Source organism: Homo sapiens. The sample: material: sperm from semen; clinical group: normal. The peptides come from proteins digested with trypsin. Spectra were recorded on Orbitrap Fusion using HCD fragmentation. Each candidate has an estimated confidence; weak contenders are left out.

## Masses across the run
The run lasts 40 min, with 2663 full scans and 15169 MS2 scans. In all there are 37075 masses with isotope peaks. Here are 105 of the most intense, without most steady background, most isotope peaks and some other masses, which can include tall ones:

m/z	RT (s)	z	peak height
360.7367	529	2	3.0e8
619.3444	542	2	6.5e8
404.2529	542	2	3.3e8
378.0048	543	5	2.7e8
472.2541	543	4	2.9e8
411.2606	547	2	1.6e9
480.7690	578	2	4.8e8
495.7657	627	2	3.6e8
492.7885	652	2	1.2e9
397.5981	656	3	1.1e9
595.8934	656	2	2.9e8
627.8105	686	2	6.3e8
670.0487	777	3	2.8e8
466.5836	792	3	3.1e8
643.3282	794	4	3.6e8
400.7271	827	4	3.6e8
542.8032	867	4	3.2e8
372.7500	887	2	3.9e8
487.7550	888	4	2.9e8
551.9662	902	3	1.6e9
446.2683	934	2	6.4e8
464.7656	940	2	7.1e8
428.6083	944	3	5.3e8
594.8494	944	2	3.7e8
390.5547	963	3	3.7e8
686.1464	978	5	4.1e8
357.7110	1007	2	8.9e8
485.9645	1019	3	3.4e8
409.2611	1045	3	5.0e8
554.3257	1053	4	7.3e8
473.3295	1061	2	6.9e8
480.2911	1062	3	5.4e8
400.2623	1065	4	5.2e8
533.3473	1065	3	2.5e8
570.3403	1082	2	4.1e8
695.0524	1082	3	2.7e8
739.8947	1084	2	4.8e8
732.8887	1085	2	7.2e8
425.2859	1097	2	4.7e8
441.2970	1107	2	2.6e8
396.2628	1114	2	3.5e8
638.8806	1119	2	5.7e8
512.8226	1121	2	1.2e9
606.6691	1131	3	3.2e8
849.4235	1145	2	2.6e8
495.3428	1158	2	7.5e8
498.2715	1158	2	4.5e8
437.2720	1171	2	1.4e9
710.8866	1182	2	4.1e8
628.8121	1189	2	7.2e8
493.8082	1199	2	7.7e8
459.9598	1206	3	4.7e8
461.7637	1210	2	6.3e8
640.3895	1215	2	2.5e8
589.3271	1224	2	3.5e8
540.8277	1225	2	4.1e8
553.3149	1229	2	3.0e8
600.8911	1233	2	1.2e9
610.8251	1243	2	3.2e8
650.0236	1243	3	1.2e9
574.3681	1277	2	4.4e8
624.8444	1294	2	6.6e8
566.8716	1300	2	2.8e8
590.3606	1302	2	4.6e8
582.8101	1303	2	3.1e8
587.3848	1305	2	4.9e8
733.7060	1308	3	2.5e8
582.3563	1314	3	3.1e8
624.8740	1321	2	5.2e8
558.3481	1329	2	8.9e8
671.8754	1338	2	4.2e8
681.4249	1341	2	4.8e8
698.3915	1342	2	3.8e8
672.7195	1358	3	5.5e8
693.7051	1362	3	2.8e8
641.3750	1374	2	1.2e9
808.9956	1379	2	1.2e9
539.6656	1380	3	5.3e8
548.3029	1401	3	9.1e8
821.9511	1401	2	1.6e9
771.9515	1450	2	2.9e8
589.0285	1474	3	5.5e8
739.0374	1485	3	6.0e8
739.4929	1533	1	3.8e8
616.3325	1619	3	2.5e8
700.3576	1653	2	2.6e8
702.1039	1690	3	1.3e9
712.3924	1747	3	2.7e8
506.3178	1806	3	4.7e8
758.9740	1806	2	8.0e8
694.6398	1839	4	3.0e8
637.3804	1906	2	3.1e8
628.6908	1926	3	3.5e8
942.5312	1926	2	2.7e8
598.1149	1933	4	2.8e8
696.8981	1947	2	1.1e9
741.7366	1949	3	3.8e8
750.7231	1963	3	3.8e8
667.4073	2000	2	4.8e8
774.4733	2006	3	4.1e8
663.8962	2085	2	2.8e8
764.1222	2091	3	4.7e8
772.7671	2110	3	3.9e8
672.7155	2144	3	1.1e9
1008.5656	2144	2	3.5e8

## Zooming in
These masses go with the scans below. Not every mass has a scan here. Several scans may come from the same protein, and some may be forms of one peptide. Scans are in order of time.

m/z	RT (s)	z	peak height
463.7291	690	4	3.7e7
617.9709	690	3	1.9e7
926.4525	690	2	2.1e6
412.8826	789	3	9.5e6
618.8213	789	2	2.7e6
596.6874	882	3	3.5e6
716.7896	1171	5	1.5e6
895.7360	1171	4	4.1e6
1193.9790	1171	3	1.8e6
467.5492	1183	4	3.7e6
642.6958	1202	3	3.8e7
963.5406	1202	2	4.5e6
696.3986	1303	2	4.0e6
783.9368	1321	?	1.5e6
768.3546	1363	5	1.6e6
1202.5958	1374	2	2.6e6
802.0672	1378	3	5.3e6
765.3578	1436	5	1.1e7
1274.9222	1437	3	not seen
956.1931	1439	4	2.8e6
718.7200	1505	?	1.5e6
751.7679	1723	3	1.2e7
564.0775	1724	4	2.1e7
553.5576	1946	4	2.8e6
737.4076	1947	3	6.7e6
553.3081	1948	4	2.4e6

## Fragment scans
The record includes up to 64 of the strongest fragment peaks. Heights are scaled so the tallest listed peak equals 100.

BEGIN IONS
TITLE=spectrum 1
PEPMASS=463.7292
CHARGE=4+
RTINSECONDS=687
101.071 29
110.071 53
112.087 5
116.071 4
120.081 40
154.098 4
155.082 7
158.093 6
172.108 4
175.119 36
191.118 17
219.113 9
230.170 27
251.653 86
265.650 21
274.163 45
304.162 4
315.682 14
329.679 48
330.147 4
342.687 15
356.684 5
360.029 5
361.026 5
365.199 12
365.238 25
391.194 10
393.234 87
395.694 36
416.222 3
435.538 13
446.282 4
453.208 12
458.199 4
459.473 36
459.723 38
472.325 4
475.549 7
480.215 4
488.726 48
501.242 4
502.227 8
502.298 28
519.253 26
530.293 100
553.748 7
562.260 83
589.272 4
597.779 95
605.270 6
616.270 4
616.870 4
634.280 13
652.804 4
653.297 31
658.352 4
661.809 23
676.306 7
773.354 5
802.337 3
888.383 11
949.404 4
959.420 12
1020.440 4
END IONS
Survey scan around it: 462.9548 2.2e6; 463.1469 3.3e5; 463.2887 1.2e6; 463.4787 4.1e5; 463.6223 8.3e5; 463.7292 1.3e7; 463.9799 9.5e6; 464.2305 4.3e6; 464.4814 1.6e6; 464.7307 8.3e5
Potential peptides:
* [TMT6plex]-YHQAFADRDQSER: 0.99
Source protein: Tektin-4 (TEKT4, Q8WW24)
Peaks accounted for: 101.071 Q immonium; 110.071 H immonium; 112.087 R-NH3 immonium; 120.081 F immonium; 158.093 y1-NH3; 175.119 y1; 191.118 int AF-CO; 219.113 int AF; 230.170 whole tag; 265.650 b2^2+; 304.162 y2; 329.679 b3^2+; 356.684 b4-NH3^2+; 365.199 b4^2+; 365.238 a1; 391.194 y3; 393.234 b1; 395.694 y6^2+; 453.208 y7^2+; 458.199 int ADRD; 459.473 p-NH3^4+; 459.723 p-NH3^4+ 13C; 480.215 y8-NH3^2+; 488.726 y8^2+; 501.242 y4-H2O; 502.227 y4-NH3; 502.298 a2; 519.253 y4; 530.293 b2; 553.748 y9-NH3^2+; 562.260 y9^2+; 589.272 y10-NH3^2+; 597.779 y10^2+; 616.270 y5-H2O; 634.280 y5; 652.804 y11-H2O^2+; 653.297 y11-NH3^2+; 658.352 b3; 661.809 y11^2+; 773.354 y6-NH3; 888.383 y7-NH3; 959.420 y8-NH3

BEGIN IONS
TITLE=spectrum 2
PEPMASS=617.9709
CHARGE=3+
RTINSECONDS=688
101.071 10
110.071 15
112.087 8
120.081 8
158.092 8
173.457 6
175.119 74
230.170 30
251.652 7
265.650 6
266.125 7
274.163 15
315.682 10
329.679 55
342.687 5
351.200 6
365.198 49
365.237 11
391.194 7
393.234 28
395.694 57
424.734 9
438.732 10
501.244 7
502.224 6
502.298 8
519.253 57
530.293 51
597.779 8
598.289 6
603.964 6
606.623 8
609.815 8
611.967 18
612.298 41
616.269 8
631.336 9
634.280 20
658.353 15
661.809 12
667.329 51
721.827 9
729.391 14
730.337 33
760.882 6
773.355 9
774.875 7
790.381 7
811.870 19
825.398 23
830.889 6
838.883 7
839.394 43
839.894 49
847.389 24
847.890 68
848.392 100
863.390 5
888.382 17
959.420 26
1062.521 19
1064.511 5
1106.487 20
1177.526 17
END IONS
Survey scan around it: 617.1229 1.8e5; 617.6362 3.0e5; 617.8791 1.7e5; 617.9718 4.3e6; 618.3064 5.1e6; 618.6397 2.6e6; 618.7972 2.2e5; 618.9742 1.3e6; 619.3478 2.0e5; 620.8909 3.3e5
The same neutral mass as scan 1, at another charge and at about the same time. The peaks in common include scan 1's b4^2+, y1, y3, y4, y5, y6^2+, y10^2+ and y11^2+.
Potential peptides:
* [TMT6plex]-YHQAFADRDQSER: 0.99
Source protein: Tektin-4 (TEKT4, Q8WW24)
Peaks accounted for: 101.071 Q immonium; 110.071 H immonium; 112.087 R-NH3 immonium; 120.081 F immonium; 158.092 y1-NH3; 175.119 y1; 230.170 whole tag; 265.650 b2^2+; 266.125 int HQ; 329.679 b3^2+; 365.198 b4^2+; 365.237 a1; 391.194 y3; 393.234 b1; 395.694 y6^2+; 438.732 b5^2+; 501.244 y4-H2O; 502.224 y4-NH3; 502.298 a2; 519.253 y4; 530.293 b2; 597.779 y10^2+; 609.815 b8^2+; 611.967 p-H2O^3+; 612.298 p-NH3^3+; 616.269 y5-H2O; 634.280 y5; 658.353 b3; 661.809 y11^2+; 667.329 b9^2+; 721.827 y12-NH3^2+; 729.391 b4; 730.337 y12^2+; 773.355 y6-NH3; 774.875 b11^2+; 790.381 y6; 830.889 b12-NH3^2+; 839.394 b12^2+; 839.894 b12^2+ 13C; 888.382 y7-NH3; 959.420 y8-NH3; 1062.521 b7; 1106.487 y9-NH3; 1177.526 y10-NH3

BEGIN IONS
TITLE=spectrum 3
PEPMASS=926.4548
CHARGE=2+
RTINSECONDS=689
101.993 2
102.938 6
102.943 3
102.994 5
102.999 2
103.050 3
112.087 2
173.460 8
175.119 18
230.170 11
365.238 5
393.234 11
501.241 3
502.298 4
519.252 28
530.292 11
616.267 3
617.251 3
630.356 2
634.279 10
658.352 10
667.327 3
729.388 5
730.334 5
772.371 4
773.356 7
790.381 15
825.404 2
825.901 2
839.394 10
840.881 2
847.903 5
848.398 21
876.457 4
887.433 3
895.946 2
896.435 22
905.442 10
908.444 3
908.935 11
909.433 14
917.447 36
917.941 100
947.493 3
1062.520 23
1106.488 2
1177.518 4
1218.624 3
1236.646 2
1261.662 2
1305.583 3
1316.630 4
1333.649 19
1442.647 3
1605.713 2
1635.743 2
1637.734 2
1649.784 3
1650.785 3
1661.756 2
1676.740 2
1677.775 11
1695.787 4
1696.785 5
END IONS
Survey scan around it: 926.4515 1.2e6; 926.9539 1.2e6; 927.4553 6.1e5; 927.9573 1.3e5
Same neutral mass as scan 2, in a different charge state and at about the same time. The peaks in common include scan 2's b7, b9^2+, b12^2+, y1, y4, y5, y6 and y12^2+.
Potential peptides:
* [TMT6plex]-YHQAFADRDQSER: 0.99
Source protein: Tektin-4 (TEKT4, Q8WW24)
Peaks accounted for: 112.087 R-NH3 immonium; 175.119 y1; 230.170 whole tag; 365.238 a1; 393.234 b1; 501.241 y4-H2O; 502.298 a2; 519.252 y4; 530.292 b2; 616.267 y5-H2O; 617.251 y5-NH3; 630.356 a3; 634.279 y5; 658.352 b3; 667.327 b9^2+; 729.388 b4; 730.334 y12^2+; 772.371 y6-H2O; 773.356 y6-NH3; 790.381 y6; 839.394 b12^2+; 876.457 b5; 917.447 p-H2O^2+; 917.941 p-NH3^2+; 947.493 b6; 1062.520 b7; 1106.488 y9-NH3; 1177.518 y10-NH3; 1218.624 b8; 1305.583 y11-NH3; 1316.630 b9-NH3; 1333.649 b9; 1442.647 y12-NH3; 1649.784 a12; 1650.785 a12 13C; 1677.775 b12

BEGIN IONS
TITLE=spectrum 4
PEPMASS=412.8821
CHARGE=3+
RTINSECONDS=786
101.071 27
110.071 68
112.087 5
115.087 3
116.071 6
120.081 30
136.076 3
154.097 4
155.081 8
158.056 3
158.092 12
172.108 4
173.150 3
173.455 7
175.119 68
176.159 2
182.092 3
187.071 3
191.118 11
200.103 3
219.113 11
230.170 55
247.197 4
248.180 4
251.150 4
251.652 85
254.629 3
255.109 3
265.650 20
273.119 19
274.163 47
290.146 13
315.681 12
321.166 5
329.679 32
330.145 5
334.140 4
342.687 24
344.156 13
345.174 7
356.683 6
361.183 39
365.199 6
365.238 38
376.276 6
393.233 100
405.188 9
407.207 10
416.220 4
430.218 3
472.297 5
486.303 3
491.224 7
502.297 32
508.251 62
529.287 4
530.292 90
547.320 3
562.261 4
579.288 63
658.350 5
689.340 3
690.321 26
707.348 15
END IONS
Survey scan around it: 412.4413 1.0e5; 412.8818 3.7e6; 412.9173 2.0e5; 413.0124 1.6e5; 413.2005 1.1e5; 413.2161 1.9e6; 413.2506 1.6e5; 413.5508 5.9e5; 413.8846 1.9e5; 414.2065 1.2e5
Against scan 1, the neutral mass is about 615.26 Da lighter. Recurring here: scan 1's b1, b2, b2^2+, b3, b3^2+, b4^2+ and y1. Shifted by that mass, divided by the ion's charge: that scan's y9^2+ to 254.629 (y4^2+ here).
Potential peptides:
* [TMT6plex]-YHQAFADR: 0.99
Source protein: Tektin-4 (TEKT4, Q8WW24)
Peaks accounted for: 101.071 Q immonium; 110.071 H immonium; 112.087 R-NH3 immonium; 120.081 F immonium; 136.076 Y immonium; 158.092 y1-NH3; 172.108 int QA-CO; 175.119 y1; 187.071 int AD; 191.118 int AF-CO; 200.103 int QA; 219.113 int AF; 230.170 whole tag; 254.629 y4^2+; 265.650 b2^2+; 273.119 y2-NH3; 290.146 y2; 321.166 b3-NH3^2+; 329.679 b3^2+; 334.140 int FAD; 344.156 y3-NH3; 345.174 y6-H2O^2+; 356.683 b4-NH3^2+; 361.183 y3; 365.199 b4^2+; 365.238 a1; 393.233 b1; 407.207 p-NH3^3+; 430.218 b5-NH3^2+; 491.224 y4-NH3; 502.297 a2; 508.251 y4; 530.292 b2; 562.261 y5-NH3; 579.288 y5; 658.350 b3; 689.340 y6-H2O; 690.321 y6-NH3; 707.348 y6

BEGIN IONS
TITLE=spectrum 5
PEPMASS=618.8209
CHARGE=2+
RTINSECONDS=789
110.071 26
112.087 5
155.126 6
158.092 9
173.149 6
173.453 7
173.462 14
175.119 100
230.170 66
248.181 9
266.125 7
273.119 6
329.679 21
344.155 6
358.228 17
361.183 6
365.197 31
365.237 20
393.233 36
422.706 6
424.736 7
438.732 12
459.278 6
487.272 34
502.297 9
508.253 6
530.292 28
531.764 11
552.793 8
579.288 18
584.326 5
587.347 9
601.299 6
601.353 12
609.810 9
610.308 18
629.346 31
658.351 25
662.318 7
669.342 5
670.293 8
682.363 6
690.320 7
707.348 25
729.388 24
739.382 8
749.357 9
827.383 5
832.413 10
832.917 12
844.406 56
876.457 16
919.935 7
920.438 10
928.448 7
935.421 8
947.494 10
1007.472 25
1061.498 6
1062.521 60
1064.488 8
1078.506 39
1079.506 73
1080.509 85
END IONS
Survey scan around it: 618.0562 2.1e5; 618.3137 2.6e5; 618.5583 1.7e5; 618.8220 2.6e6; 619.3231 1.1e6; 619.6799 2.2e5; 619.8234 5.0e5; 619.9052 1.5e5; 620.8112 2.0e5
Same neutral mass as scan 4, at another charge and at about the same time. Recurring here: that scan's b2, b3, b4^2+, y1, y3, y4, y5 and y6.
Potential peptides:
* [TMT6plex]-YHQAFADR: 0.99
Source protein: Tektin-4 (TEKT4, Q8WW24)
Peaks accounted for: 110.071 H immonium; 112.087 R-NH3 immonium; 158.092 y1-NH3; 175.119 y1; 230.170 whole tag; 266.125 int HQ; 273.119 y2-NH3; 344.155 y3-NH3; 361.183 y3; 365.197 b4^2+; 365.237 a1; 393.233 b1; 422.706 y7^2+; 438.732 b5^2+; 502.297 a2; 508.253 y4; 530.292 b2; 531.764 b7^2+; 579.288 y5; 609.810 p-H2O^2+; 610.308 p-NH3^2+; 658.351 b3; 690.320 y6-NH3; 707.348 y6; 729.388 b4; 827.383 y7-NH3; 844.406 y7; 876.457 b5; 947.494 b6; 1062.521 b7

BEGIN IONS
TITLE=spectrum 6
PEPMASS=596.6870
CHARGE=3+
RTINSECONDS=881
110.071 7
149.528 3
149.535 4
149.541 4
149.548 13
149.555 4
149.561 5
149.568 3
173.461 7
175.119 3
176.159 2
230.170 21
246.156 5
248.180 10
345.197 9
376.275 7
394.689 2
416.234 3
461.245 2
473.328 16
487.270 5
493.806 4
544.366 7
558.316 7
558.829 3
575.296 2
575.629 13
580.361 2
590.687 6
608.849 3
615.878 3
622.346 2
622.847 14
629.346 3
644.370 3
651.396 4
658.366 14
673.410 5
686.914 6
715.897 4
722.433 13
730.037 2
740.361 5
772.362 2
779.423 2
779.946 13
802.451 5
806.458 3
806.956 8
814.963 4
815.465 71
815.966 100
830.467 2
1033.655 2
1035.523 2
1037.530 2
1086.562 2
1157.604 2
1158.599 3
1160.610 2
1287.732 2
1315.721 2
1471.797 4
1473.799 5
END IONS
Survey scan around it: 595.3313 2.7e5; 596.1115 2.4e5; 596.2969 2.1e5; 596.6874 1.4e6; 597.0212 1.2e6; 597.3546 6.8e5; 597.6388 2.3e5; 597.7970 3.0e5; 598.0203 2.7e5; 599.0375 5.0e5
Potential peptides:
* [TMT6plex]-DAAAAK[TMT6plex]EEAPK[TMT6plex]: 0.99
Source protein: Brain acid soluble protein 1 (BASP1, P80723)
Peaks accounted for: 230.170 whole tag; 345.197 b1; 376.275 y1; 416.234 b2; 473.328 y2; 487.270 b3; 493.806 b6^2+; 544.366 y3; 580.361 y6^2+; 590.687 p-H2O^3+; 615.878 y7^2+; 622.847 b8^2+; 629.346 b5; 651.396 y8^2+; 658.366 b9^2+; 673.410 y4; 686.914 y9^2+; 722.433 y10^2+; 802.451 y5; 1287.732 a9; 1315.721 b9

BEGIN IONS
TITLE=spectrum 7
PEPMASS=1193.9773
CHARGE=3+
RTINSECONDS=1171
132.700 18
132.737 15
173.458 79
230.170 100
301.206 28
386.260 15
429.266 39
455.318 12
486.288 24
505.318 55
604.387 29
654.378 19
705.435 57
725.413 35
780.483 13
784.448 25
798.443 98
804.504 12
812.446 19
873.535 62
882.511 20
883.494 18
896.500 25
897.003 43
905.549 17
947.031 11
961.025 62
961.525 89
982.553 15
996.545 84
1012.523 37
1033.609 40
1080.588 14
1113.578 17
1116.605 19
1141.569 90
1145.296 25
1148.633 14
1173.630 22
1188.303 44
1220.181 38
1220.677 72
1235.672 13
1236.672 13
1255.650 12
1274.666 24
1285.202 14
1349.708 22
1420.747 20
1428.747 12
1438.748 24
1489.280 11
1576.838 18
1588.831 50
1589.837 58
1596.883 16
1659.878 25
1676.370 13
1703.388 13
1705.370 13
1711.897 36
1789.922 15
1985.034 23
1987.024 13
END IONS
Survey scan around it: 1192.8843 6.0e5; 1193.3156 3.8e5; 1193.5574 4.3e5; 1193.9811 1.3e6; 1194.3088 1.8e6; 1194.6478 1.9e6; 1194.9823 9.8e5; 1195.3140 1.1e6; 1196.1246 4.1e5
Potential peptides:
* [TMT6plex]-AQGPAASAEEPK[TMT6plex]PVEAPAANSDQTVTVK[TMT6plex]E: 0.99
Source protein: Brain acid soluble protein 1 (BASP1, P80723)
Peaks accounted for: 230.170 whole tag; 301.206 b1; 429.266 b2; 455.318 int PK[TMT6plex]; 486.288 b3; 505.318 y2; 604.387 y3; 654.378 b5; 705.435 y4; 725.413 b6; 780.483 int PK[TMT6plex]PVE; 784.448 a7; 798.443 b12^2+; 804.504 y5; 812.446 b7; 896.500 b14^2+; 897.003 b14^2+ 13C; 905.549 y6; 961.025 b15^2+; 961.525 b15^2+ 13C; 996.545 b16^2+; 1012.523 b9; 1033.609 y7; 1080.588 b18^2+; 1113.578 a10; 1141.569 b10; 1148.633 y8; 1188.303 p-NH3^3+; 1220.181 y19^2+; 1220.677 y19^2+ 13C; 1235.672 y9; 1236.672 y9 13C; 1349.708 y10; 1420.747 y11; 1588.831 y13; 1589.837 y13 13C; 1659.878 y14; 1985.034 y17

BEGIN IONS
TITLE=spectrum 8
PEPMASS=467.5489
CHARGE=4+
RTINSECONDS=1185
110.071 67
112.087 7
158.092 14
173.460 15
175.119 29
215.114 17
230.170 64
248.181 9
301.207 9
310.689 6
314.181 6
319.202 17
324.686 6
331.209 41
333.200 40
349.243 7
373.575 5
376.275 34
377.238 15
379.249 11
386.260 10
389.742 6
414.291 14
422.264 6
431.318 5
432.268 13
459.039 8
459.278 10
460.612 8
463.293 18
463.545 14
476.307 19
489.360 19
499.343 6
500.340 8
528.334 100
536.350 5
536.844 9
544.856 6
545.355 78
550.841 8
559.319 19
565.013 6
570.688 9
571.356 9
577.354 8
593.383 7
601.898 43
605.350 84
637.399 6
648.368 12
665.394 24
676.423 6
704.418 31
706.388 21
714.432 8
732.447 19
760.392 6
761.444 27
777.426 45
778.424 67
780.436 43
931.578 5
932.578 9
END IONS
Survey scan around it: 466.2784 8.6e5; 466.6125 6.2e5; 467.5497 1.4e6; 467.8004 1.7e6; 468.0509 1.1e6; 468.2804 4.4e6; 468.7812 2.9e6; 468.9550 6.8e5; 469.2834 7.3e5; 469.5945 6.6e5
Potential peptides:
* [TMT6plex]-ALNHLK[TMT6plex]ENLK[TMT6plex]: 0.99
Source protein: Dual specificity mitogen-activated protein kinase kinase 4 (MAP2K4, P45985)
Peaks accounted for: 110.071 H immonium; 230.170 whole tag; 301.207 b1; 324.686 b4-NH3^2+; 333.200 b4^2+; 376.275 y1; 379.249 b6^3+; 389.742 b5^2+; 414.291 b2; 422.264 b7^3+; 463.293 p-NH3^4+; 463.545 p-NH3^4+ 13C; 489.360 y2; 500.340 a3; 528.334 b3; 536.350 y5-H2O^2+; 536.844 y5-NH3^2+; 545.355 y5^2+; 593.383 y6-NH3^2+; 601.898 y6^2+; 637.399 a4; 648.368 b4-NH3; 665.394 b4; 714.432 y4-H2O; 732.447 y4; 761.444 b5-NH3

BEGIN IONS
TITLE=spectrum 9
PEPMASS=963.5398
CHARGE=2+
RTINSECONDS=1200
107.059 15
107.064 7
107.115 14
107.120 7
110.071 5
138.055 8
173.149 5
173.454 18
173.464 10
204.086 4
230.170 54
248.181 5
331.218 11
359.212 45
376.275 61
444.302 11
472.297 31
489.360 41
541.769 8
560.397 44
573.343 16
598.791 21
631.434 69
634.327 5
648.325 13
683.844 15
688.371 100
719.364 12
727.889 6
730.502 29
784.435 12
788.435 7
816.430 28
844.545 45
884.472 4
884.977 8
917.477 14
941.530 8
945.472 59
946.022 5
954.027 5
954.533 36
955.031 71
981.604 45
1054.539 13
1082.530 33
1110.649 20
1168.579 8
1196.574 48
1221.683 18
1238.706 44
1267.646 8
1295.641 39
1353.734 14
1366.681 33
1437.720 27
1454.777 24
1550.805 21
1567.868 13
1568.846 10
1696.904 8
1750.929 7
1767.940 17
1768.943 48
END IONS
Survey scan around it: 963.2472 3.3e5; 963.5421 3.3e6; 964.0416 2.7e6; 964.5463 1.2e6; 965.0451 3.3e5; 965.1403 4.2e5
Potential peptides:
* [TMT6plex]-EITDQEHNVAALK[TMT6plex]: 0.99
Source protein: Tektin-4 (TEKT4, Q8WW24)
Peaks accounted for: 110.071 H immonium; 230.170 whole tag; 331.218 a1; 359.212 b1; 376.275 y1; 444.302 a2; 472.297 b2; 489.360 y2; 541.769 b7^2+; 560.397 y3; 573.343 b3; 598.791 b8^2+; 631.434 y4; 648.325 b9^2+; 683.844 b10^2+; 688.371 b4; 719.364 b11^2+; 727.889 y11^2+; 730.502 y5; 784.435 y12^2+; 788.435 a5; 816.430 b5; 844.545 y6; 917.477 a6; 945.472 b6; 954.533 p-H2O^2+; 955.031 p-NH3^2+; 981.604 y7; 1054.539 a7; 1082.530 b7; 1110.649 y8; 1168.579 a8; 1196.574 b8; 1221.683 y9-NH3; 1238.706 y9; 1267.646 a9; 1295.641 b9; 1353.734 y10; 1366.681 b10; 1437.720 b11; 1454.777 y11; 1550.805 b12; 1567.868 y12

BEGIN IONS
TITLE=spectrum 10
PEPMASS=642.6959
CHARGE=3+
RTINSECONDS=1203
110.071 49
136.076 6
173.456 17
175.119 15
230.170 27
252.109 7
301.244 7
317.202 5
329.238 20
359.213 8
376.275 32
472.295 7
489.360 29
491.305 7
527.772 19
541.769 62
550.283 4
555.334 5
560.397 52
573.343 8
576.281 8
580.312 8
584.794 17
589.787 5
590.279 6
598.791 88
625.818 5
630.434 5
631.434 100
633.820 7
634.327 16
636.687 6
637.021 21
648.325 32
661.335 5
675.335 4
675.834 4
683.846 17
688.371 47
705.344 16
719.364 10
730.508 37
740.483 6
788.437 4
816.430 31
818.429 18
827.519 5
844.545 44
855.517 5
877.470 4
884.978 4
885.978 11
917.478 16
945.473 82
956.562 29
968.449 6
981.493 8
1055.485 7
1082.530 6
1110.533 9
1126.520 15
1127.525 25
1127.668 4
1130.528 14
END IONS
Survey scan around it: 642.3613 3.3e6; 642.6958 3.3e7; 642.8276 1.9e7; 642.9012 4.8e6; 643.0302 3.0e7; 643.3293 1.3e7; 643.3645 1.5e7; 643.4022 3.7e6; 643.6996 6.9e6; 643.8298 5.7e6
Same neutral mass as scan 9, in a different charge state and at about the same time. Shared peaks include scan 9's b10^2+, b11^2+, y1, y2, y3, y4, y5 and y6.
Potential peptides:
* [TMT6plex]-EITDQEHNVAALK[TMT6plex]: 0.99
Source protein: Tektin-4 (TEKT4, Q8WW24)
Peaks accounted for: 110.071 H immonium; 230.170 whole tag; 252.109 int HN; 359.213 b1; 376.275 y1; 472.295 b2; 489.360 y2; 491.305 y7^2+; 541.769 b7^2+; 555.334 b3-H2O; 560.397 y3; 573.343 b3; 589.787 b8-H2O^2+; 590.279 b8-NH3^2+; 598.791 b8^2+; 631.434 y4; 636.687 p-H2O^3+; 637.021 p-NH3^3+; 648.325 b9^2+; 675.335 b10-NH3^2+; 675.834 b10-NH3^2+ 13C; 683.846 b10^2+; 688.371 b4; 719.364 b11^2+; 730.508 y5; 788.437 a5; 816.430 b5; 827.519 y6-NH3; 844.545 y6; 917.478 a6; 945.473 b6; 1082.530 b7

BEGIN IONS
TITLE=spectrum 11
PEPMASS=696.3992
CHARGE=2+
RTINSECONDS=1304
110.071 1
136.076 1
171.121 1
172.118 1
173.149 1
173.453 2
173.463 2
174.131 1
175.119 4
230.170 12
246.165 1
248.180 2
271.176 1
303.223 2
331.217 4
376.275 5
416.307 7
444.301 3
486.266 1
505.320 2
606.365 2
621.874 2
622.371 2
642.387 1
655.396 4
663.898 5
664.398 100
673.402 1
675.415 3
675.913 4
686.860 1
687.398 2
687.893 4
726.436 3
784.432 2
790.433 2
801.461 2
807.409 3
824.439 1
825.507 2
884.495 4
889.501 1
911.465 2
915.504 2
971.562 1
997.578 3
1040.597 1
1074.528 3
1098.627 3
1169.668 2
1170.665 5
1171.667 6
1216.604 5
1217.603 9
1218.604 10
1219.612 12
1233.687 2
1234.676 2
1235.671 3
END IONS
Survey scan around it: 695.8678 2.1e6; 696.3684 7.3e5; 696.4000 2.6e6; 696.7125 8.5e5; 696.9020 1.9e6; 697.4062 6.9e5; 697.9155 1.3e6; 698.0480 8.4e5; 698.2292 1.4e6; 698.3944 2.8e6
Potential peptides:
* [TMT6plex]-TIM[Oxidation]QAVSQIR: 0.90
Source protein: Tektin-4 (TEKT4, Q8WW24)
Peaks accounted for: 175.119 y1; 230.170 whole tag; 271.176 y2-NH3; 303.223 a1; 331.217 b1; 416.307 a2; 444.301 b2; 486.266 y4-NH3; 655.396 b4-CH4SO; 664.398 p-CH4SO^2+; 673.402 y6; 687.398 p-H2O^2+; 726.436 b5-CH4SO; 784.432 y7-NH3; 790.433 b5; 801.461 y7; 825.507 b6-CH4SO; 884.495 y8-CH4SO; 889.501 b6; 997.578 y9-CH4SO; 1040.597 b8-CH4SO

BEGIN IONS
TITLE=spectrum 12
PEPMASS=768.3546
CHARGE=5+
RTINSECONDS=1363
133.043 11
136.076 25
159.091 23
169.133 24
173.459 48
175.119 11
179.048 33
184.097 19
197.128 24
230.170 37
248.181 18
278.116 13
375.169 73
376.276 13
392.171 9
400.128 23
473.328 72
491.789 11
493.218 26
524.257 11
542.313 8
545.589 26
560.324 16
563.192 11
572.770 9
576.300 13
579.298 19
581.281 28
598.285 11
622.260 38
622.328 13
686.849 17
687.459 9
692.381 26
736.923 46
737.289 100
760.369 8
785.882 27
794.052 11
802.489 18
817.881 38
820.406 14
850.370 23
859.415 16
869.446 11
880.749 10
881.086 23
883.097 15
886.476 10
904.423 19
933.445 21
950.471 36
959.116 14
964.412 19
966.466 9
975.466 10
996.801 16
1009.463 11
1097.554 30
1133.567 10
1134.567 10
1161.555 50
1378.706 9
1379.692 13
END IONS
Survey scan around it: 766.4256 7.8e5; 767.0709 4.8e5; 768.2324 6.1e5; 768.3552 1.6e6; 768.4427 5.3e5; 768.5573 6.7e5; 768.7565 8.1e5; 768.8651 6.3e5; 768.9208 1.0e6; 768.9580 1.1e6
Potential peptides:
* [TMT6plex]-EHK[TMT6plex]ETC[Carbamidomethyl]EM[Oxidation]DWSDK[TMT6plex]MEAYNIDETC[Carbamidomethyl]GR: 0.99
Source protein: Tektin-4 (TEKT4, Q8WW24)
Peaks accounted for: 133.043 C(cam) immonium; 136.076 Y immonium; 159.091 W immonium; 175.119 y1; 230.170 whole tag; 392.171 y3; 491.789 b4^2+; 493.218 y4; 542.313 b5^2+; 545.589 b9^3+; 560.324 int SDK[TMT6plex]; 622.260 y5; 622.328 b6^2+; 686.849 b7^2+; 737.289 y6; 760.369 b8^2+; 794.052 b13^3+; 817.881 b9^2+; 850.370 y7; 880.749 b15^3+; 881.086 b15^3+ 13C; 904.423 b16^3+; 964.412 y8; 996.801 b18^3+; 1009.463 y15^2+

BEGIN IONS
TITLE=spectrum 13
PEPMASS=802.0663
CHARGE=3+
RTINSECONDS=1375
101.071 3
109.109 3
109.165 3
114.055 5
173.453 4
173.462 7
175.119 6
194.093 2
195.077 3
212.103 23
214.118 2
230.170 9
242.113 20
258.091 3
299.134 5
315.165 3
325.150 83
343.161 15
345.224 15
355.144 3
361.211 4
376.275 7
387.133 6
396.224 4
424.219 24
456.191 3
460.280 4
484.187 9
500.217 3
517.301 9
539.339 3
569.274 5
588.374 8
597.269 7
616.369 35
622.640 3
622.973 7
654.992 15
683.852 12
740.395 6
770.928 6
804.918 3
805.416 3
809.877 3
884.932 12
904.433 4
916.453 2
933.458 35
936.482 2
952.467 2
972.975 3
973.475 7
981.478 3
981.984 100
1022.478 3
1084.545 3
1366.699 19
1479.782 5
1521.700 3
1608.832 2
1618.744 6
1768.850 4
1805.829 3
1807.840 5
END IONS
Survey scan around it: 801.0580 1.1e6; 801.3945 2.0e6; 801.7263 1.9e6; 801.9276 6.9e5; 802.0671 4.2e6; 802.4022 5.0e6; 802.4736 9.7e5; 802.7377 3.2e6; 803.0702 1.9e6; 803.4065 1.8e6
Potential peptides:
* [Acetyl]-AQTVPPC[Carbamidomethyl]ELPC[Carbamidomethyl]K[TMT6plex]EYDVAR: 0.99
Source protein: Tektin-4 (TEKT4, Q8WW24)
Peaks accounted for: 101.071 Q immonium; 114.055 b1; 175.119 y1; 214.118 a2; 230.170 whole tag; 242.113 b2; 258.091 int PC[Carbamidomethyl]; 315.165 a3; 325.150 b3-H2O; 343.161 b3; 345.224 y3; 355.144 int PPC[Carbamidomethyl]; 387.133 int PC[Carbamidomethyl]E; 424.219 b4-H2O; 484.187 int PPC[Carbamidomethyl]E; 500.217 int PC[Carbamidomethyl]EL; 597.269 int PPC[Carbamidomethyl]EL; 683.852 y9^2+; 740.395 y10^2+; 804.918 y11^2+; 805.416 y11^2+ 13C; 884.932 y12^2+; 933.458 y13^2+; 972.975 b14^2+; 973.475 y14-NH3^2+; 981.984 y14^2+; 1022.478 int PC[Carbamidomethyl]K[TMT6plex]EYD; 1366.699 y9; 1479.782 y10; 1608.832 y11; 1768.850 y12

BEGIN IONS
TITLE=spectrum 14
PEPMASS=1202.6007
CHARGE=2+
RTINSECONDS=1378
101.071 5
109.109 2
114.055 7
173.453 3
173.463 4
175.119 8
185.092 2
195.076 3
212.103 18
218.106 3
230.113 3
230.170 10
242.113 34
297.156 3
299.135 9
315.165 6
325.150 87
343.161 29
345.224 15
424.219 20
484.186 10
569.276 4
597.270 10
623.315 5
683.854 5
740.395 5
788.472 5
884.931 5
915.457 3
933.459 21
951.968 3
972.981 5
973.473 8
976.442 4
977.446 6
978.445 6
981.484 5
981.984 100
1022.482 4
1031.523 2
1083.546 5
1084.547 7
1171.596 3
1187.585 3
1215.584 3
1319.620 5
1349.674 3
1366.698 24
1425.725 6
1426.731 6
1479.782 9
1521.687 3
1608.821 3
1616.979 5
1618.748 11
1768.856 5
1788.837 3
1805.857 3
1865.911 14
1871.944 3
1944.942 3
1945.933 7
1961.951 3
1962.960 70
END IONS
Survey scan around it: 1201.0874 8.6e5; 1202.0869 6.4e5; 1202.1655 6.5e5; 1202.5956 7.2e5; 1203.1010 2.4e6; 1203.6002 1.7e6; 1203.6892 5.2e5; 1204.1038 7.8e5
Same neutral mass as scan 13, at another charge and at about the same time. Shared peaks include that scan's y9^2+, y10, y10^2+, y11, y12, y12^2+, y13^2+ and y14^2+.
Potential peptides:
* [Acetyl]-AQTVPPC[Carbamidomethyl]ELPC[Carbamidomethyl]K[TMT6plex]EYDVAR: 0.99
Source protein: Tektin-4 (TEKT4, Q8WW24)
Peaks accounted for: 101.071 Q immonium; 114.055 b1; 175.119 y1; 212.103 int QT-H2O; 230.113 int QT; 230.170 whole tag; 242.113 b2; 315.165 a3; 325.150 b3-H2O; 343.161 b3; 345.224 y3; 424.219 b4-H2O; 484.186 int PPC[Carbamidomethyl]E; 597.270 int PPC[Carbamidomethyl]EL; 623.315 y5; 683.854 y9^2+; 740.395 y10^2+; 884.931 y12^2+; 933.459 y13^2+; 972.981 b14^2+; 973.473 y14-NH3^2+; 981.984 y14^2+; 1022.482 int PC[Carbamidomethyl]K[TMT6plex]EYD; 1031.523 y15^2+; 1349.674 y9-NH3; 1366.698 y9; 1479.782 y10; 1608.821 y11; 1768.856 y12; 1865.911 y13; 1944.942 b14; 1945.933 y14-NH3; 1962.960 y14

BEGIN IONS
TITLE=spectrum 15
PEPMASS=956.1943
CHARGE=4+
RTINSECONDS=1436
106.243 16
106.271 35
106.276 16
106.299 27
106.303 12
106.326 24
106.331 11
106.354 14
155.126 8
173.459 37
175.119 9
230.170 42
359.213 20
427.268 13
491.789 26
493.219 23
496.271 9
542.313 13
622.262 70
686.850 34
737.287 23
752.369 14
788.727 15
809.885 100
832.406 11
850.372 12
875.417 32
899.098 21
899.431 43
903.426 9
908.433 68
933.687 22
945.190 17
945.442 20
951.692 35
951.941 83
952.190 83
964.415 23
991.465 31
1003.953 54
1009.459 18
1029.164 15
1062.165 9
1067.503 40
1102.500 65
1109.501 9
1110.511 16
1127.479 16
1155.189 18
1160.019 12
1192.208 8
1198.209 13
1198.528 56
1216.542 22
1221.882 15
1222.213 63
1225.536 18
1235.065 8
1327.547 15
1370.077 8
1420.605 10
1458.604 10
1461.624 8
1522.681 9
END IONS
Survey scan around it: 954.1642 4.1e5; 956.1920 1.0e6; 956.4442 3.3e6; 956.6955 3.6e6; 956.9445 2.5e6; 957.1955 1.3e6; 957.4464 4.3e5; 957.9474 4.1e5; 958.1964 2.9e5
Against scan 12, this peptide measures about 15.99 Da lighter. Shared peaks include scan 12's b7^2+, y1, y4, y5, y6, y7, y8 and y15^2+. Shifted by that mass, divided by the ion's charge: scan 12's b8^2+ to 752.369, b9^2+ to 809.885, b13^3+ to 788.727, b15^3+ to 875.417, b16^3+ to 899.098.
Potential peptides:
* [TMT6plex]-EHK[TMT6plex]ETC[Carbamidomethyl]EMDWSDK[TMT6plex]MEAYNIDETC[Carbamidomethyl]GR: 0.99
Source protein: Tektin-4 (TEKT4, Q8WW24)
Peaks accounted for: 175.119 y1; 230.170 whole tag; 359.213 b1; 427.268 b3^2+; 491.789 b4^2+; 493.219 y4; 496.271 b2; 542.313 b5^2+; 622.262 y5; 686.850 b7^2+; 737.287 y6; 752.369 b8^2+; 788.727 b13^3+; 809.885 b9^2+; 832.406 b14^3+; 850.372 y7; 875.417 b15^3+; 899.098 b16^3+; 899.431 y13-H2O^2+; 908.433 y13^2+; 951.692 p-H2O^4+; 951.941 p-NH3^4+; 952.190 p-NH3^4+ 13C; 964.415 y8; 991.465 b18^3+; 1003.953 b12^2+; 1009.459 y15^2+; 1029.164 b19^3+; 1067.503 b20^3+; 1102.500 y16^2+; 1109.501 y23^3+; 1110.511 b21^3+; 1127.479 y9; 1155.189 y24^3+; 1160.019 y17^2+; 1216.542 b24^3+; 1225.536 y18^2+; 1327.547 y11; 1370.077 y20^2+; 1420.605 y21^2+; 1458.604 y12

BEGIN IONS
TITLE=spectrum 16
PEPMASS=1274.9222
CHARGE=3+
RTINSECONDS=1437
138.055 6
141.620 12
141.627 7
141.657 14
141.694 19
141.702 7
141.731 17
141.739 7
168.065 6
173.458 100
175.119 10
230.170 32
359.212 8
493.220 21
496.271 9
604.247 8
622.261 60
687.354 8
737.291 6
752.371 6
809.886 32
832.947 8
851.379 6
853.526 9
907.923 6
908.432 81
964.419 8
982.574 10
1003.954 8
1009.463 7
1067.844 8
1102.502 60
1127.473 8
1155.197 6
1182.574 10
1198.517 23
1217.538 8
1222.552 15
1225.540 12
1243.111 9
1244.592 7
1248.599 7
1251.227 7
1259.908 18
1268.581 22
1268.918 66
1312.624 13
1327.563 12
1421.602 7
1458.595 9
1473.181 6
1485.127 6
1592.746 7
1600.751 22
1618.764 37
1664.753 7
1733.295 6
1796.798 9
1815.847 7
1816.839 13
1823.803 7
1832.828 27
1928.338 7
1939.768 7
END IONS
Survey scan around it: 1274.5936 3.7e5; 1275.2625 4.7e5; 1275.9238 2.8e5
Potential peptides:
* [TMT6plex]-EHK[TMT6plex]ETC[Carbamidomethyl]EMDWSDK[TMT6plex]MEAYNIDETC[Carbamidomethyl]GR isolated at M+1: 0.99
Source protein: Tektin-4 (TEKT4, Q8WW24)
Peaks accounted for: 175.119 y1; 230.170 whole tag; 359.212 b1; 493.220 y4; 496.271 b2; 604.247 y5-H2O; 622.261 y5; 737.291 y6; 752.371 b8^2+; 809.886 b9^2+; 853.526 b3; 908.432 y13^2+; 964.419 y8; 982.574 b4; 1003.954 b12^2+; 1009.463 y15^2+; 1102.502 y16^2+; 1127.473 y9; 1182.574 b13^2+; 1198.517 y10; 1225.540 y18^2+; 1268.581 p-H2O^3+; 1268.918 p-NH3^3+; 1312.624 b15^2+; 1327.563 y11; 1458.595 y12; 1485.127 y22^2+; 1600.751 b20^2+; 1618.764 b9; 1815.847 y13; 1816.839 y13 13C

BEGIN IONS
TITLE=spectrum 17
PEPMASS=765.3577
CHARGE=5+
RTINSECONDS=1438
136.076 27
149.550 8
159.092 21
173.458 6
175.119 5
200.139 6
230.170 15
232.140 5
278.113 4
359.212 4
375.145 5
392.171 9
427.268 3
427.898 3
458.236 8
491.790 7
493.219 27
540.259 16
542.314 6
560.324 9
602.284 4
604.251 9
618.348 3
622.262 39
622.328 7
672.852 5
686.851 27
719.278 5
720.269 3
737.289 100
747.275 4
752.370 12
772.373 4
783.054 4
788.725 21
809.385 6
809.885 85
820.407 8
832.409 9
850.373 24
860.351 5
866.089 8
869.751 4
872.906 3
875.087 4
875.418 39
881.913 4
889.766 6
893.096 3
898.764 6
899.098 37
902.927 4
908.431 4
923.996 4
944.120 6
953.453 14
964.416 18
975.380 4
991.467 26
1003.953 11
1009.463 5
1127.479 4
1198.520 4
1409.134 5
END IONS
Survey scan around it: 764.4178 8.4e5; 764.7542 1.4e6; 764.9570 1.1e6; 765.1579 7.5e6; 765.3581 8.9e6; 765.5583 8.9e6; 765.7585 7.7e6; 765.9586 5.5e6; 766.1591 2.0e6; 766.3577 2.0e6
Potential peptides:
* [TMT6plex]-EHK[TMT6plex]ETC[Carbamidomethyl]EMDWSDK[TMT6plex]MEAYNIDETC[Carbamidomethyl]GR isolated at M+1: 0.99
Source protein: Tektin-4 (TEKT4, Q8WW24)
Peaks accounted for: 136.076 Y immonium; 159.092 W immonium; 175.119 y1; 230.170 whole tag; 232.140 y2; 278.113 int YN; 359.212 b1; 375.145 y3-NH3; 392.171 y3; 427.268 b3^2+; 458.236 b7^3+; 491.790 b4^2+; 493.219 y4; 540.259 b9^3+; 542.314 b5^2+; 560.324 int SDK[TMT6plex]; 602.284 b10^3+; 604.251 y5-H2O; 618.348 int K[TMT6plex]ME; 622.262 y5; 622.328 b6^2+; 686.851 b7^2+; 719.278 y6-H2O; 720.269 y6-NH3; 737.289 y6; 752.370 b8^2+; 788.725 b13^3+; 809.885 b9^2+; 832.409 b14^3+; 850.373 y7; 875.418 b15^3+; 899.098 b16^3+; 902.927 b10^2+; 908.431 y13^2+; 953.453 b17^3+; 964.416 y8; 991.467 b18^3+; 1003.953 b12^2+; 1009.463 y15^2+; 1127.479 y9; 1198.520 y10

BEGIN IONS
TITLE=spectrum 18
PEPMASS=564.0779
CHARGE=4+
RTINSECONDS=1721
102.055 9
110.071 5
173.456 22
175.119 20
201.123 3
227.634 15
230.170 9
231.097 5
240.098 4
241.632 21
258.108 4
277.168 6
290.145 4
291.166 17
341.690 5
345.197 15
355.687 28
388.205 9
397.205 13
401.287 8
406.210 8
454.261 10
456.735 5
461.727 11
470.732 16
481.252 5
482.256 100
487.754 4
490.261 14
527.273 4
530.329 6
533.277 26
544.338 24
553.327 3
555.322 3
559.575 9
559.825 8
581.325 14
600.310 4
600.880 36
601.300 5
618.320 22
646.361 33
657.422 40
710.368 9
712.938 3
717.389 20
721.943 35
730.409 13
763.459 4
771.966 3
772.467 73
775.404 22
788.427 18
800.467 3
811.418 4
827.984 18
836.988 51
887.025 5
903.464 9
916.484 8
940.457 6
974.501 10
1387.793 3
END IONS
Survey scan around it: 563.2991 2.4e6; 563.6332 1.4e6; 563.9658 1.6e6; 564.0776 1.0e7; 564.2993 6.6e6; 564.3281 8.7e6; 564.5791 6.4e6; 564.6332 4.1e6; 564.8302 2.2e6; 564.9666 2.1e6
Potential peptides:
* [TMT6plex]-DHVETELLK[TMT6plex]EAELIR: 0.99
Source protein: Tektin-4 (TEKT4, Q8WW24)
Peaks accounted for: 102.055 E immonium; 110.071 H immonium; 175.119 y1; 230.170 whole tag; 231.097 int ET; 241.632 b2^2+; 291.166 b3^2+; 345.197 b1; 355.687 b4^2+; 397.205 b5-H2O^2+; 401.287 y3; 406.210 b5^2+; 454.261 a2; 461.727 b6-H2O^2+; 470.732 b6^2+; 482.256 b2; 527.273 b7^2+; 530.329 y4; 544.338 y7^2+; 553.327 a3; 559.575 p-H2O^4+; 559.825 p-NH3^4+; 581.325 b3; 600.880 y8^2+; 657.422 y9^2+; 710.368 b4; 712.938 y10-H2O^2+; 721.943 y10^2+; 730.409 y6; 763.459 y11-H2O^2+; 772.467 y11^2+; 811.418 b5; 827.984 y12-H2O^2+; 836.988 y12^2+; 940.457 b6

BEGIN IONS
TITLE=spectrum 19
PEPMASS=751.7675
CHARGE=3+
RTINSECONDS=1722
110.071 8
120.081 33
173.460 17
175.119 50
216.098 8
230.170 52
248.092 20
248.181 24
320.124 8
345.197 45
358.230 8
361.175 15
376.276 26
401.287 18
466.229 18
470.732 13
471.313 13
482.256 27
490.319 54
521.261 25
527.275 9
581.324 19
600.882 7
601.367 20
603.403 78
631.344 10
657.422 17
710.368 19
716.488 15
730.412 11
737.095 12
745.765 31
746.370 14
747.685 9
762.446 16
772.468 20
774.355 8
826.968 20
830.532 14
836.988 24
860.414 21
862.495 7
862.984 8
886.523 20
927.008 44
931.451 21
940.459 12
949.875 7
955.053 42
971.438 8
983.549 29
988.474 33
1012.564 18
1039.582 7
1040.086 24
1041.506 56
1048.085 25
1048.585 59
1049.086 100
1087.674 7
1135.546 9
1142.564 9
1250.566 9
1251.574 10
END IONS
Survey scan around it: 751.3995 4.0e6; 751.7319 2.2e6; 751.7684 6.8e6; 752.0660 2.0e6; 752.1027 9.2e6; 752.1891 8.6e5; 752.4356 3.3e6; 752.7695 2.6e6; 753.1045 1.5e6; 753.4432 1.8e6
The same neutral mass as scan 18, in a different charge state and at about the same time. Shared peaks include that scan's b7^2+, y1, y3, y6, y8^2+, y9^2+, y11^2+ and y12^2+.
Potential peptides:
* [TMT6plex]-DHVETELLK[TMT6plex]EAELIR: 0.99
Source protein: Tektin-4 (TEKT4, Q8WW24)
Peaks accounted for: 110.071 H immonium; 175.119 y1; 230.170 whole tag; 345.197 b1; 401.287 y3; 470.732 b6^2+; 482.256 b2; 527.275 b7^2+; 581.324 b3; 600.882 y8^2+; 601.367 y5; 657.422 y9^2+; 710.368 b4; 730.412 y6; 745.765 p-H2O^3+; 762.446 b9^2+; 772.468 y11^2+; 826.968 b10^2+; 836.988 y12^2+; 886.523 y13^2+; 927.008 b12^2+; 940.459 b6; 955.053 y14^2+; 983.549 b13^2+; 1040.086 b14^2+; 1087.674 y7
Likely interfering peptide: [TMT6plex]-QLC[Carbamidomethyl]DNAGFDATNILNK[TMT6plex] [z=3] - 376.276 y1; 471.313 b2; 490.319 y2; 603.403 y3; 631.344 b3; 716.488 y4; 746.370 b4; 830.532 y5; 860.414 b5; 931.451 b6; 988.474 b7; 1135.546 b8; 1250.566 b9

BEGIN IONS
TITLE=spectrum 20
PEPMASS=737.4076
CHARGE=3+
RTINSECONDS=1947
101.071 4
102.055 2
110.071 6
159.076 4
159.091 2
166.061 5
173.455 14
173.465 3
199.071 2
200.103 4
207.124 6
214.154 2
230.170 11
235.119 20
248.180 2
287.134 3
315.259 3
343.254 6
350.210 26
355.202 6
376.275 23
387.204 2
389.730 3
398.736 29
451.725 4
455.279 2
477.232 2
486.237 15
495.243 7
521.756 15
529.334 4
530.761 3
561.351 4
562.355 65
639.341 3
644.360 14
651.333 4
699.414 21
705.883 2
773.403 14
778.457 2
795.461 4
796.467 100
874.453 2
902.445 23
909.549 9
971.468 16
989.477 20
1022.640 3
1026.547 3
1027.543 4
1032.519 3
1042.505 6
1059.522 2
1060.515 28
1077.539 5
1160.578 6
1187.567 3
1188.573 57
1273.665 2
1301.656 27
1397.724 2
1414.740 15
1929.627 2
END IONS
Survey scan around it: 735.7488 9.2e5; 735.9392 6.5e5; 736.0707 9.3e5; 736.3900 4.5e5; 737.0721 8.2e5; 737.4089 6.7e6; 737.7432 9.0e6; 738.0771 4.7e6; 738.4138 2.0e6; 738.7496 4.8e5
Potential peptides:
* [TMT6plex]-LWDEESAQLLPHWK[TMT6plex]: 0.99
Source protein: Protein phosphatase Slingshot homolog 3 (SSH3, Q8TE77)
Peaks accounted for: 101.071 Q immonium; 102.055 E immonium; 110.071 H immonium; 159.076 int SA; 159.091 W immonium; 200.103 int AQ; 207.124 int PH-CO; 230.170 whole tag; 235.119 int PH; 287.134 int SAQ; 315.259 a1; 343.254 b1; 350.210 y3^2+; 376.275 y1; 398.736 y4^2+; 455.279 y5^2+; 529.334 b2; 562.355 y2; 644.360 b3; 699.414 y3; 773.403 b4; 778.457 y4-H2O; 796.467 y4; 874.453 a5; 902.445 b5; 909.549 y5; 971.468 b6-H2O; 989.477 b6; 1022.640 y6; 1032.519 a7; 1042.505 b7-H2O; 1060.515 b7; 1160.578 a8; 1188.573 b8; 1273.665 a9; 1301.656 b9; 1397.724 b10-NH3; 1414.740 b10

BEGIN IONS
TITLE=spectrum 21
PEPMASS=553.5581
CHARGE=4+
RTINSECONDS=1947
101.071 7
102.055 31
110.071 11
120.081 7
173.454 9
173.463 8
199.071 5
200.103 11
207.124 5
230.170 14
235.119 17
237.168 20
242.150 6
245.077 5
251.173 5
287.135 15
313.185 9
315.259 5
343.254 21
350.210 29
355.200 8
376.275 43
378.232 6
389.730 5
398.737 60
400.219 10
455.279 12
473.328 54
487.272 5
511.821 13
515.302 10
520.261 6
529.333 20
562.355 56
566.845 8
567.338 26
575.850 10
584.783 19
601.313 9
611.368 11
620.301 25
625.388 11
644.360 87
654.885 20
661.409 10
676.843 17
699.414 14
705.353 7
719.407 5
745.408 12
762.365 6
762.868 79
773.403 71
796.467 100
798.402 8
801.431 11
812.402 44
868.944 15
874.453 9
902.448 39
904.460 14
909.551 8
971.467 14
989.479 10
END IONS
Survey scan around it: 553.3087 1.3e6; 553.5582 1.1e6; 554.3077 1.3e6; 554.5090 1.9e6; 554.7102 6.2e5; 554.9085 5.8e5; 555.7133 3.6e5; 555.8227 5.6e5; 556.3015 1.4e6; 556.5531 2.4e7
Potential peptides:
* [TMT6plex]-LWDEESAQLLPHWK[TMT6plex] isolated at M+1: 0.99
Source protein: Protein phosphatase Slingshot homolog 3 (SSH3, Q8TE77)
Peaks accounted for: 101.071 Q immonium; 102.055 E immonium; 110.071 H immonium; 200.103 int AQ; 207.124 int PH-CO; 230.170 whole tag; 235.119 int PH; 242.150 int QL; 245.077 int DE; 287.135 int SAQ; 313.185 int AQL; 315.259 a1; 343.254 b1; 350.210 y3^2+; 376.275 y1; 398.737 y4^2+; 400.219 int SAQL; 455.279 y5^2+; 511.821 y6^2+; 529.333 b2; 562.355 y2; 567.338 y7-NH3^2+; 575.850 y7^2+; 611.368 y8^2+; 644.360 b3; 654.885 y9^2+; 699.414 y3; 719.407 y10^2+; 745.408 a4; 773.403 b4; 796.467 y4; 874.453 a5; 902.448 b5; 909.551 y5; 971.467 b6-H2O; 989.479 b6

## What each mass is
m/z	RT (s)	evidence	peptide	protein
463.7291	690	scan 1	[TMT6plex]-YHQAFADRDQSER	TEKT4
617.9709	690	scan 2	[TMT6plex]-YHQAFADRDQSER	TEKT4
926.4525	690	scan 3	[TMT6plex]-YHQAFADRDQSER	TEKT4
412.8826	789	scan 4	[TMT6plex]-YHQAFADR	TEKT4
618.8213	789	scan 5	[TMT6plex]-YHQAFADR	TEKT4
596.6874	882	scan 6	[TMT6plex]-DAAAAK[TMT6plex]EEAPK[TMT6plex]	BASP1
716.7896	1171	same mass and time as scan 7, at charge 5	[TMT6plex]-AQGPAASAEEPK[TMT6plex]PVEAPAANSDQTVTVK[TMT6plex]E	BASP1
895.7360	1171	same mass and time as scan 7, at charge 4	[TMT6plex]-AQGPAASAEEPK[TMT6plex]PVEAPAANSDQTVTVK[TMT6plex]E	BASP1
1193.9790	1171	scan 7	[TMT6plex]-AQGPAASAEEPK[TMT6plex]PVEAPAANSDQTVTVK[TMT6plex]E	BASP1
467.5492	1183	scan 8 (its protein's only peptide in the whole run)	[TMT6plex]-ALNHLK[TMT6plex]ENLK[TMT6plex]	MAP2K4 (rests on one peptide)
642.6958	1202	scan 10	[TMT6plex]-EITDQEHNVAALK[TMT6plex]	TEKT4
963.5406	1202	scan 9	[TMT6plex]-EITDQEHNVAALK[TMT6plex]	TEKT4
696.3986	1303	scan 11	[TMT6plex]-TIM[Oxidation]QAVSQIR	TEKT4
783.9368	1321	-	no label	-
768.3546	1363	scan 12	[TMT6plex]-EHK[TMT6plex]ETC[Carbamidomethyl]EM[Oxidation]DWSDK[TMT6plex]MEAYNIDETC[Carbamidomethyl]GR	TEKT4
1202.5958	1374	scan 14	[Acetyl]-AQTVPPC[Carbamidomethyl]ELPC[Carbamidomethyl]K[TMT6plex]EYDVAR	TEKT4
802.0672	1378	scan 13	[Acetyl]-AQTVPPC[Carbamidomethyl]ELPC[Carbamidomethyl]K[TMT6plex]EYDVAR	TEKT4
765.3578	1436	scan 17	[TMT6plex]-EHK[TMT6plex]ETC[Carbamidomethyl]EMDWSDK[TMT6plex]MEAYNIDETC[Carbamidomethyl]GR isolated at M+1	TEKT4
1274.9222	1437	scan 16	[TMT6plex]-EHK[TMT6plex]ETC[Carbamidomethyl]EMDWSDK[TMT6plex]MEAYNIDETC[Carbamidomethyl]GR isolated at M+1	TEKT4
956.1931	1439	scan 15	[TMT6plex]-EHK[TMT6plex]ETC[Carbamidomethyl]EMDWSDK[TMT6plex]MEAYNIDETC[Carbamidomethyl]GR	TEKT4
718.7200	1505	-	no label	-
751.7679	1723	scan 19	[TMT6plex]-DHVETELLK[TMT6plex]EAELIR	TEKT4
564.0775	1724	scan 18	[TMT6plex]-DHVETELLK[TMT6plex]EAELIR	TEKT4
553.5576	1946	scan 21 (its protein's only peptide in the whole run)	[TMT6plex]-LWDEESAQLLPHWK[TMT6plex] isolated at M+1	SSH3 (rests on one peptide)
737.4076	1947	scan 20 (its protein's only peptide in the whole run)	[TMT6plex]-LWDEESAQLLPHWK[TMT6plex]	SSH3 (rests on one peptide)
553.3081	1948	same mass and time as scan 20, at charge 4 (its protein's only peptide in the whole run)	[TMT6plex]-LWDEESAQLLPHWK[TMT6plex]	SSH3 (rests on one peptide)

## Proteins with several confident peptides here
- Scans 1, 2, 3, 4, 5, 9, 10, 11, 12, 13, 14, 15, 16, 17, 18 and 19: 7 peptides of Tektin-4 (TEKT4, Q8WW24). These scans cover residues 2-19, 52-64, 158-172, 181-190, 194-218 and 316-328 of its 435 residues.
- Scans 6 and 7: 2 peptides of Brain acid soluble protein 1 (BASP1, P80723). These scans cover residues 74-84 and 199-227 of its 227 residues.